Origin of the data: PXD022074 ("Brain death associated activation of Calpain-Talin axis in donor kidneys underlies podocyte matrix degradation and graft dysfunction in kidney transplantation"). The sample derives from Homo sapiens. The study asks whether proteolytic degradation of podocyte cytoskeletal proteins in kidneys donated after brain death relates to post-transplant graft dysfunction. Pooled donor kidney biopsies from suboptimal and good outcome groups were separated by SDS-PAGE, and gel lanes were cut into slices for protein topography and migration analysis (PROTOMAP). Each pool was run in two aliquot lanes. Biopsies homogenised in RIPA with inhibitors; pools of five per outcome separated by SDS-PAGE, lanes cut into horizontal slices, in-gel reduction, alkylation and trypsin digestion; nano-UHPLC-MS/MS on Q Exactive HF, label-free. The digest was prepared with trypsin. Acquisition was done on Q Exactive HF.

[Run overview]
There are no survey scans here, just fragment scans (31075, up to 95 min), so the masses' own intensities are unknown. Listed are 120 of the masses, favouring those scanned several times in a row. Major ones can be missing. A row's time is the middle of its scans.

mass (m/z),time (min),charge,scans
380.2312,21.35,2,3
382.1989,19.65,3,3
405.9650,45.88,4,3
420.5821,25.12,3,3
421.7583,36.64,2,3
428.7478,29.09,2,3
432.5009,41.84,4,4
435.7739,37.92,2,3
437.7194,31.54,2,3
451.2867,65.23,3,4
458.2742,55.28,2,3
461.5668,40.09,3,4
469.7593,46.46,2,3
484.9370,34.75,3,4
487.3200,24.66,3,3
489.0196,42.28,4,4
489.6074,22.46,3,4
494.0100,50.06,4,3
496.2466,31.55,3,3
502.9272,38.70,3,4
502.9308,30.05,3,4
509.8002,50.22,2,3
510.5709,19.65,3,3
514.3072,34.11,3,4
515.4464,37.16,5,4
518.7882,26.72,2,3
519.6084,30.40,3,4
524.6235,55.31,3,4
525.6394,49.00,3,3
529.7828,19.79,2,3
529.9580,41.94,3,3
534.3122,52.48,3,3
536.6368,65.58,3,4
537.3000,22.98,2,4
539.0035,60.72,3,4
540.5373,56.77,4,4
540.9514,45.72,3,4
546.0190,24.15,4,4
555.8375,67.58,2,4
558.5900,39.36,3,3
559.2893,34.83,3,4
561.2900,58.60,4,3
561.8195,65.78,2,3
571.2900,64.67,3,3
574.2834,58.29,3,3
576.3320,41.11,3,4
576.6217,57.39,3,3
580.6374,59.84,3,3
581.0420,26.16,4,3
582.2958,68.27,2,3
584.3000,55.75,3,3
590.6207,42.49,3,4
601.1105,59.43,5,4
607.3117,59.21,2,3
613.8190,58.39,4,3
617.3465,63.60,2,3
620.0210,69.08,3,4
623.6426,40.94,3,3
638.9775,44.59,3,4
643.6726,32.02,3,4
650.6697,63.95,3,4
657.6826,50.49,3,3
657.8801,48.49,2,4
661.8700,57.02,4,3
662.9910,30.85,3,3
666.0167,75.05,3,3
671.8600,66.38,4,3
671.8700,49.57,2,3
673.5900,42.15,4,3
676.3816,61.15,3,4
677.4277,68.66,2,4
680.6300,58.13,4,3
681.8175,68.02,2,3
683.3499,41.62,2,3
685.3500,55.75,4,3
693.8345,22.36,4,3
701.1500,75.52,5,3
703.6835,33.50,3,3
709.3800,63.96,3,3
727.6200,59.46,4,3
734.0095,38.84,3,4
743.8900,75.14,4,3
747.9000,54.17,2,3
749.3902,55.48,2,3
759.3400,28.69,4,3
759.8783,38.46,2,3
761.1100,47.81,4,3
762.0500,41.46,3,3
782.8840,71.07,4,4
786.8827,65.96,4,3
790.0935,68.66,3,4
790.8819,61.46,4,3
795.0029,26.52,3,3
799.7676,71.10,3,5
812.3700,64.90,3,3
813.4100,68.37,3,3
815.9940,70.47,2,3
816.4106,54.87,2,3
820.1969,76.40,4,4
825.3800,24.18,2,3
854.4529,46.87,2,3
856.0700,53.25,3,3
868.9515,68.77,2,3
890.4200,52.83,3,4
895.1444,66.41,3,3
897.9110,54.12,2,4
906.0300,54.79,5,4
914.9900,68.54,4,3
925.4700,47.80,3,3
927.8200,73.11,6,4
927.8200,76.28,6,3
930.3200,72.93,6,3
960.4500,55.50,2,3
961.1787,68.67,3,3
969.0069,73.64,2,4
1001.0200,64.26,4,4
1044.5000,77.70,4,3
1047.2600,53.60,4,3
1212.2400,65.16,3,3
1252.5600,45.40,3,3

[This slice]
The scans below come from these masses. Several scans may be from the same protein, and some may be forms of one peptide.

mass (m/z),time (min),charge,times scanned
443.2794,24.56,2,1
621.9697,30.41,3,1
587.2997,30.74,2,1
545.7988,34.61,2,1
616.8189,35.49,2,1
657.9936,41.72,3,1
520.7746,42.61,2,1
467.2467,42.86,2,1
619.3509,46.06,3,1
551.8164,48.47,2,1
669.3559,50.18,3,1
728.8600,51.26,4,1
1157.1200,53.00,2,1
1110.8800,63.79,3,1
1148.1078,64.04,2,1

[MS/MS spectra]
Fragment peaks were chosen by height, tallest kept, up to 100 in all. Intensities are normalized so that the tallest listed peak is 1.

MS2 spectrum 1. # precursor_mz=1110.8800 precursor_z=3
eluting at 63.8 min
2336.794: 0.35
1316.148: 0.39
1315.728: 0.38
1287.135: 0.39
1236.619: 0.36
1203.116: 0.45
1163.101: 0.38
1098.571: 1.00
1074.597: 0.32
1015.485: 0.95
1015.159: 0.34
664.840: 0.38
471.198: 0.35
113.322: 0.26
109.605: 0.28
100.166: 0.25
Explained peaks: 471.20 int. PGC[Carbamidomethyl]GV; 664.84 y12++; 1015.16 y28+++; 1015.49 y28+++ isotope; 1098.57 y20++; 1163.10 y21++; 1236.62 y22++; 1287.14 y23++
Best hit: SSIPGC[Carbamidomethyl]GVTFEIVSNIPEDAQGVEEREALAR
Posterior probability: 0.60
Alternatives: nothing close

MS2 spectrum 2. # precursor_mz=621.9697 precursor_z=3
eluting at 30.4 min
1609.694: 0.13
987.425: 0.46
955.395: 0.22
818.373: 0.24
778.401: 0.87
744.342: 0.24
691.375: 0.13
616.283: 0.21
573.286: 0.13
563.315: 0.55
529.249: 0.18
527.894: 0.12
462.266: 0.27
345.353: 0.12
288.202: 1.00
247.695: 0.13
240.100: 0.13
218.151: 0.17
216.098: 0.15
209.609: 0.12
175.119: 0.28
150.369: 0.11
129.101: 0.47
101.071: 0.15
Explained peaks: 101.07 imm Q; 175.12 y1+; 216.10 int. SQ; 462.27 y4+; 529.25 b4+; 563.32 y5+; 616.28 b5+; 691.38 y6+; 744.34 b6+; 778.40 y7+; 987.43 b8+
Best hit: GRWESQQDVSQTTVSR
Posterior probability: 0.99
Alternatives: nothing close

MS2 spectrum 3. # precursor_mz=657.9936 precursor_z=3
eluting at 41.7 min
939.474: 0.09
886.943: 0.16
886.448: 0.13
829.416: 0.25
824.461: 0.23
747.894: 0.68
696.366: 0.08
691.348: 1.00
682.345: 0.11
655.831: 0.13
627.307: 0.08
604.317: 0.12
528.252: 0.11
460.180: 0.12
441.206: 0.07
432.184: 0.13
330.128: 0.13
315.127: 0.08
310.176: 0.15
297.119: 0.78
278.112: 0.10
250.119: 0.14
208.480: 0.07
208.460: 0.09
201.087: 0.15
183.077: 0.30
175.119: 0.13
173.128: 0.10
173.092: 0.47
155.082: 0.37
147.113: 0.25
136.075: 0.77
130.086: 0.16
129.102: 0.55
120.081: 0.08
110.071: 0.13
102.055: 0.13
Explained peaks: 102.06 a1+; 129.10 y1-H2O+; 130.09 y1-NH3+; 136.08 imm Y; 147.11 y1+; 173.09 a2+; 183.08 b2-H2O+; 201.09 b2+; 250.12 int. NY-CO; 278.11 int. NY; 297.12 b3-H2O+; 310.18 y2+; 315.13 b3+; 330.13 int. AEE; 460.18 b4-H2O+; 655.83 y10++; 682.35 y11-H2O++; 691.35 y11++; 696.37 y5+; 747.89 y12++; 824.46 y6+; 829.42 y13++; 886.45 y14++; 886.94 y14++ isotope
Best hit: EANYIAEELDKRTEYK
Posterior probability: 0.99
Alternatives: nothing close

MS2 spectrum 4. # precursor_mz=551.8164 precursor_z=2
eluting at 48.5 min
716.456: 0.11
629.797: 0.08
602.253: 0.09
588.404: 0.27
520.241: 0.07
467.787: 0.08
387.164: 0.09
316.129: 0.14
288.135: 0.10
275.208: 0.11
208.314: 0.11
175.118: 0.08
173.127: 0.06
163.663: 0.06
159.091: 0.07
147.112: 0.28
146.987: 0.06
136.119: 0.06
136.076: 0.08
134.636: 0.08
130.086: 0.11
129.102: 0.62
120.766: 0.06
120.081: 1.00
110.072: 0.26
Explained peaks: 120.08 imm F; 129.10 y1-H2O+; 130.09 y1-NH3+; 147.11 y1+; 275.21 y2+; 288.14 a3+; 316.13 b3+; 387.16 b4+; 467.79 y8++; 588.40 y5+; 602.25 b6+; 716.46 y6+
Best hit: [Gln->pyro-Glu]-QGFAQSLLKK
Posterior probability: 0.99
Alternatives: nothing close

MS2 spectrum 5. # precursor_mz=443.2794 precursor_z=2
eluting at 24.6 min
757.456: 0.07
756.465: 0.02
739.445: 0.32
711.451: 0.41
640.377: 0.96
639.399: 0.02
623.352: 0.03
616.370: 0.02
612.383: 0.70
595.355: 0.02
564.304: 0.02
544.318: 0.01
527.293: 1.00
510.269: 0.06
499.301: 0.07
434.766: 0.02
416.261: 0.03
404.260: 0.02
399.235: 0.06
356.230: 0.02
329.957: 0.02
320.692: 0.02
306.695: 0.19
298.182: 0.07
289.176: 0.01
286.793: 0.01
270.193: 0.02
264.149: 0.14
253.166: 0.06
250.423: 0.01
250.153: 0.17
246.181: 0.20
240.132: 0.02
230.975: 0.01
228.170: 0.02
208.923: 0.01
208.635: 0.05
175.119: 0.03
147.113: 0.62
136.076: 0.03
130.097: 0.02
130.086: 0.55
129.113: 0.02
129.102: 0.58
Explained peaks: 129.10 y1-H2O+; 129.11 imm R; 130.09 y1-NH3+; 147.11 y1+; 228.17 y2-H2O+; 246.18 y2+; 253.17 b2-NH3+; 264.15 b4++; 270.19 b2+; 320.69 b5++; 399.24 b3+; 434.77 precursor-NH3++; 499.30 a4+; 510.27 b4-NH3+; 527.29 b4+; 612.38 a5+; 616.37 y5+; 623.35 b5-NH3+; 640.38 b5+; 711.45 a6+; 739.45 b6+
Best hit: LREQLVK
Posterior probability: 0.50
Alternatives: LREQIVK [0.50]
Leucine and isoleucine cannot be told apart here.

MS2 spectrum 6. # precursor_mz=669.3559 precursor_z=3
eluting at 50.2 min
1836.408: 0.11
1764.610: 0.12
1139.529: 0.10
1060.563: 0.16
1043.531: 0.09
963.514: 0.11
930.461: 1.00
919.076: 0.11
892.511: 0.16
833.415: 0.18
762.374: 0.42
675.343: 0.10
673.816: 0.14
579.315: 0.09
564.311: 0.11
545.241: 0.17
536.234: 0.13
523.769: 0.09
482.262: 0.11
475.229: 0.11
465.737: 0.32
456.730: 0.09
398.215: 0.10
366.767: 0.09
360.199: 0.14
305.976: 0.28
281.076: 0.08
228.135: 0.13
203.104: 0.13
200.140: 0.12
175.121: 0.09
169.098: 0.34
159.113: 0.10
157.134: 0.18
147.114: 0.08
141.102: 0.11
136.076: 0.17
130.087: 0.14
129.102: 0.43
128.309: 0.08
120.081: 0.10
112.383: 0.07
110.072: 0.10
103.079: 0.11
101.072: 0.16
Explained peaks: 101.07 imm Q; 136.08 imm Y; 141.10 int. PA-CO; 169.10 int. PA; 175.12 y1+; 203.10 a2+; 360.20 y3+; 456.73 y9-H2O++; 465.74 y9++; 475.23 y4+; 482.26 b8++; 675.34 y6+; 762.37 y7+; 833.42 y8+; 930.46 y9+; 963.51 b8+
Best hit: TEYKVTLQIPASSLDANR
Posterior probability: 0.90
Alternatives: nothing close

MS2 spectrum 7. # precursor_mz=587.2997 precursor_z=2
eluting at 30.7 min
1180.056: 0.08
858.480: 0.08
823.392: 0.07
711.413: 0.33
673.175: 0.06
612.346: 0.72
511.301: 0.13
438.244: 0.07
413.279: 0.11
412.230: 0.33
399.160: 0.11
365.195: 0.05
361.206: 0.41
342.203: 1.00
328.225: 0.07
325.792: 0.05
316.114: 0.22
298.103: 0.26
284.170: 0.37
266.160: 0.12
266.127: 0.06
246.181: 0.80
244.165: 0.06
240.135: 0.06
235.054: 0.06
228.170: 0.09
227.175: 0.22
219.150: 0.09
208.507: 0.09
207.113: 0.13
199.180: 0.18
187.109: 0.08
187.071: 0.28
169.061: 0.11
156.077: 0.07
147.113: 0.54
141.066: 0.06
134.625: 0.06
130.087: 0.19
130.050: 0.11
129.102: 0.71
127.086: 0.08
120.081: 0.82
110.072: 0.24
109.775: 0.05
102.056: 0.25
Explained peaks: 102.06 a1+; 110.07 imm H; 120.08 imm F; 129.10 y1-H2O+; 130.09 y1-NH3+; 147.11 y1+; 169.06 b2-H2O+; 187.07 b2+; 266.16 y2-H2O+; 284.17 y2+; 298.10 b3-H2O+; 316.11 b3+; 365.20 int. VGAH; 412.23 y4+; 511.30 y5+; 612.35 y6+; 711.41 y7+; 858.48 y8+
Best hit: EGEFVTVGAHK
Posterior probability: 0.99
Alternatives: nothing close

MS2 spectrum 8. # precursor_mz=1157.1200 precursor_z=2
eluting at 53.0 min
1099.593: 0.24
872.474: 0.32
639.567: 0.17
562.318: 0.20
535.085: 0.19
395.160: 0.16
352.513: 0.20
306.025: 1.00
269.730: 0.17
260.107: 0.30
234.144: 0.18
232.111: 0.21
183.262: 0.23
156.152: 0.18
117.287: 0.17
Explained peaks: 232.11 a2+; 234.14 y2+; 260.11 b2+; 562.32 y5+; 872.47 y8+; 1099.59 y10+
Best hit: C[Carbamidomethyl]VVDVDANKVILNPVNTNLSK selected as M+1
Posterior probability: 0.80
Alternatives: C[Carbamidomethyl]VVDVDAN[Deamidated]KVILNPVNTNLSK [0.05]
The 1 Da shift has two readings: isotope or deamidation.

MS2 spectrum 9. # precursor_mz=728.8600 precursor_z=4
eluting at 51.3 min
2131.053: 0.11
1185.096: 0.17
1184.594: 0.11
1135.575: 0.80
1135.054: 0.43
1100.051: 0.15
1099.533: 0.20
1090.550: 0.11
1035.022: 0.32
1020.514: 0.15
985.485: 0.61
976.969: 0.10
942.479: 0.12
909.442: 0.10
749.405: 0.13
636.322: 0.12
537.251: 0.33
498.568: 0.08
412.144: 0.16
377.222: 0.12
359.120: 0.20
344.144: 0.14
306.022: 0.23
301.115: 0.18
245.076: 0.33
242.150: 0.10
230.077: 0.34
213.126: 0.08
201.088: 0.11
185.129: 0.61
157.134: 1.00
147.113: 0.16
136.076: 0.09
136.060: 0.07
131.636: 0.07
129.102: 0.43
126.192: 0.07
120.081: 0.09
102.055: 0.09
Explained peaks: 102.06 imm E; 120.08 imm F; 129.10 y1-H2O+; 147.11 y1+; 157.13 a2+; 185.13 b2+; 201.09 int. AE; 230.08 int. GGD; 242.15 b3+; 245.08 int. DE; 301.12 int. AGGD; 344.14 int. DEV; 359.12 int. GGDE; 377.22 y3+; 537.25 y4+; 636.32 y5+; 749.41 y6+; 909.44 y24+++; 976.97 y16-NH3++; 985.49 y16++; 1035.02 y17++; 1090.55 y18-H2O++; 1099.53 y18++; 1135.05 y19++; 1184.59 y20++; 1185.10 y20++ isotope
Best hit: IAGGDEVAEVSFEKETQENKLVC[Carbamidomethyl]MVK selected as M+2
Posterior probability: 0.90
Alternatives: nothing close

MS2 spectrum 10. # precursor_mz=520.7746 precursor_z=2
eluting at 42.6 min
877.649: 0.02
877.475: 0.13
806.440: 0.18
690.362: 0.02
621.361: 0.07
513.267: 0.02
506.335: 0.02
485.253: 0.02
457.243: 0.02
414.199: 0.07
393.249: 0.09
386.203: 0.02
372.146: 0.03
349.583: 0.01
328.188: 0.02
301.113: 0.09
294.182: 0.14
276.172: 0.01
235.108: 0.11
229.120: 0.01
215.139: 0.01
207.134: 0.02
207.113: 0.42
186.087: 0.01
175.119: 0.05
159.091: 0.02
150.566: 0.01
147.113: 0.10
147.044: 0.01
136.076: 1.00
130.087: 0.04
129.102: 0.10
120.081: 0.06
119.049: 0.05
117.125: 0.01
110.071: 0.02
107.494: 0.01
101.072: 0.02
Explained peaks: 101.07 imm Q; 120.08 imm F; 129.10 y1-H2O+; 130.09 y1-NH3+; 136.08 imm Y; 147.11 y1+; 186.09 int. GQ; 207.11 a2+; 229.12 int. DI; 235.11 b2+; 276.17 y2-H2O+; 294.18 y2+; 301.11 int. GQD; 328.19 int. DIV; 393.25 y3+; 414.20 int. GQDI; 506.34 y4+; 621.36 y5+; 806.44 y7+; 877.48 y8+
Best hit: YAGQDIVFK
Posterior probability: 0.95
Alternatives: nothing close

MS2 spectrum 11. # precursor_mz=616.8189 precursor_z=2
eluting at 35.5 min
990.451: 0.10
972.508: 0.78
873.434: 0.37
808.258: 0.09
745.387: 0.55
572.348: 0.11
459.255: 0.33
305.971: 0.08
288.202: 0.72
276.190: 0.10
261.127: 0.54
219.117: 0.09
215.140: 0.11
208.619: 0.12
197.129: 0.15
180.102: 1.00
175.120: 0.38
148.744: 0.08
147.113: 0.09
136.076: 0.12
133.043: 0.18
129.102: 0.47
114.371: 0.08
Explained peaks: 175.12 y1+; 197.13 b2-CH4SO+; 261.13 b2+; 288.20 y2+; 745.39 y7+; 873.43 y8+; 972.51 y9+
Best hit: IM[Oxidation]VQSASPDIR
Posterior probability: 0.99
Alternatives: nothing close

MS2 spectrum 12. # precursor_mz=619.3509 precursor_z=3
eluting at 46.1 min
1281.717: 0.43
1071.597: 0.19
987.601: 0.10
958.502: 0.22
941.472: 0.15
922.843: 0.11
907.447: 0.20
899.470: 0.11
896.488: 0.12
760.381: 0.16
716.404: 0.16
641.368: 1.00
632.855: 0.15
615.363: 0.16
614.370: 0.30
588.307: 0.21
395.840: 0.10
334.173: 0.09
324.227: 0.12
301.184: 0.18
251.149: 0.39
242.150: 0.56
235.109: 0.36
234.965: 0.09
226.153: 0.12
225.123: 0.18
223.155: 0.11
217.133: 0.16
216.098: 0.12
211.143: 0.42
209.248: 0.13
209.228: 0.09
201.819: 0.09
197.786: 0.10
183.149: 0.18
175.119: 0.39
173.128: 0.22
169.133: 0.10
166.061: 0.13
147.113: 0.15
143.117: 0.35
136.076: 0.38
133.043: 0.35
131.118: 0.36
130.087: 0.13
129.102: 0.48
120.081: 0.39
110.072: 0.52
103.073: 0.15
Explained peaks: 136.08 imm Y; 175.12 y1+; 225.12 b2-NH3+; 242.15 b2+; 324.23 int. PII; 334.17 int. YAV; 588.31 y6+; 632.86 y12-NH3++; 641.37 y12++; 716.40 y7+; 941.47 y9-NH3+; 958.50 y9+; 1071.60 y10+; 1281.72 y12+
Best hit: LQYAVPIINQKGEVAGR
Posterior probability: 0.90
Alternatives: nothing close

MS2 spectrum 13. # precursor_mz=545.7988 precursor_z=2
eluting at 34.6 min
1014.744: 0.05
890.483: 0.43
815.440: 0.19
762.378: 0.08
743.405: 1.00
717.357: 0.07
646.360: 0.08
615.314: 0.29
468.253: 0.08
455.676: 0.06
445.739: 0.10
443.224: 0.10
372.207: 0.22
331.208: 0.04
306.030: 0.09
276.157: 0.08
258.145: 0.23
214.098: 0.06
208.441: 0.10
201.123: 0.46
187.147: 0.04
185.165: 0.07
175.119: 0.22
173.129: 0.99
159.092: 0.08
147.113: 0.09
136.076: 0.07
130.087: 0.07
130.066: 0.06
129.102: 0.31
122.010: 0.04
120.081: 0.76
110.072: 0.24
Explained peaks: 120.08 imm F; 129.10 y1-H2O+; 130.09 y1-NH3+; 147.11 y1+; 173.13 a2+; 201.12 b2+; 258.15 y2-H2O+; 276.16 y2+; 372.21 y6++; 445.74 y7++; 646.36 y5+; 743.41 y6+; 815.44 b7+; 890.48 y7+
Best hit: SLFPVRDEK
Posterior probability: 0.99
Alternatives: nothing close

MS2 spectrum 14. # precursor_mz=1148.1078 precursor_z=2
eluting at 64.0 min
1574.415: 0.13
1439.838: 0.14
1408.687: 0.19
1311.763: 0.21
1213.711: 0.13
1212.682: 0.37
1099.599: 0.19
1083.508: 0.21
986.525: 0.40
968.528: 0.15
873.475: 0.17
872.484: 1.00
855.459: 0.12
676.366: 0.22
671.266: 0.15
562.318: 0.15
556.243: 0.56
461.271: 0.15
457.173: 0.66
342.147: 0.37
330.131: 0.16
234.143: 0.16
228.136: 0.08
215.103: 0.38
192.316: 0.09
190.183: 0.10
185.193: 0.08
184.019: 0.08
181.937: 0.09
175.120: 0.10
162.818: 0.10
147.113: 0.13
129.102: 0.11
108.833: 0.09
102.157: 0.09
Explained peaks: 129.10 y1-H2O+; 147.11 y1+; 215.10 int. VD; 234.14 y2+; 330.13 int. DVD; 342.15 b3+; 457.17 b4+; 461.27 y4+; 556.24 b5+; 562.32 y5+; 671.27 b6+; 676.37 y6+; 855.46 y8-NH3+; 872.48 y8+; 968.53 y9-H2O+; 986.53 y9+; 1083.51 b10+; 1099.60 y10+; 1212.68 y11+; 1311.76 y12+; 1439.84 y13+
Best hit: C[Pyro-carbamidomethyl]VVDVDANKVILNPVNTNLSK
Posterior probability: 0.70
Alternatives: nothing close

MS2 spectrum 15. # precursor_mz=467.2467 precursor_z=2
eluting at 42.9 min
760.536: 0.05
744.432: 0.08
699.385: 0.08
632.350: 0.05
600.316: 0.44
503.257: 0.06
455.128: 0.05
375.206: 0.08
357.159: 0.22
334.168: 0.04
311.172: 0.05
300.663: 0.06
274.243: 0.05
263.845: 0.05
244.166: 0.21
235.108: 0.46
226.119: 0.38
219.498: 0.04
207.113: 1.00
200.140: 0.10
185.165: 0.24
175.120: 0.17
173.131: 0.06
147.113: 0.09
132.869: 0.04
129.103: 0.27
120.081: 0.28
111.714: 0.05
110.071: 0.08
Explained peaks: 120.08 imm F; 129.10 y1-H2O+; 147.11 y1+; 207.11 a2+; 226.12 int. PQ; 235.11 b2+; 244.17 y2+; 300.66 y5++; 357.16 int. PQM; 375.21 y3+; 503.26 y4+; 600.32 y5+; 699.39 y6+
Best hit: SFVPQMPK
Posterior probability: 0.99
Alternatives: nothing close

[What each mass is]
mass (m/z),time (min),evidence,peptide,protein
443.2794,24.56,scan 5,LREQLVK (I or L uncertain),KIF13B (or a close relative)
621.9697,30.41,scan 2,GRWESQQDVSQTTVSR,KIF13B
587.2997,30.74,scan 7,EGEFVTVGAHK,KIF13B
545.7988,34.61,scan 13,SLFPVRDEK,KIF13B
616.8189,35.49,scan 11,IM[Oxidation]VQSASPDIR,KIF13B
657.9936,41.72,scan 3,EANYIAEELDKRTEYK,KIF13B
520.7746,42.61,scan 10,YAGQDIVFK,KIF13B
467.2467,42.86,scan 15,SFVPQMPK,KIF13B
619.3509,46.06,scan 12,LQYAVPIINQKGEVAGR,KIF13B
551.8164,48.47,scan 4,[Gln->pyro-Glu]-QGFAQSLLKK,KIF13B
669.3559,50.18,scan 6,TEYKVTLQIPASSLDANR,KIF13B
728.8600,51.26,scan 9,IAGGDEVAEVSFEKETQENKLVC[Carbamidomethyl]MVK selected as M+2,KIF13B
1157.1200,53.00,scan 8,C[Carbamidomethyl]VVDVDANKVILNPVNTNLSK selected as M+1 (uncertain),KIF13B
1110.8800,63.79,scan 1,SSIPGC[Carbamidomethyl]GVTFEIVSNIPEDAQGVEEREALAR (uncertain),"KIF13B, if the peptide is right"
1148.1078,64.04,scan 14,C[Pyro-carbamidomethyl]VVDVDANKVILNPVNTNLSK (uncertain),"KIF13B, if the peptide is right"

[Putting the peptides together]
- Scans 2, 3, 4, 5, 6, 7, 8, 9, 10, 11, 12, 13 and 15: 13 peptides of Kinesin-like protein KIF13B (KIF13B, Q9NQT8). These scans cover residues 26-46, 73-81, 686-692, 699-728, 816-832, 848-873, 1279-1288, 1406-1421, 1456-1463, 1467-1475, 1491-1501 and 1703-1713 of its 1826 residues. 1 of the peptides could also come from a close relative. Scans 1 and 14 may belong here too.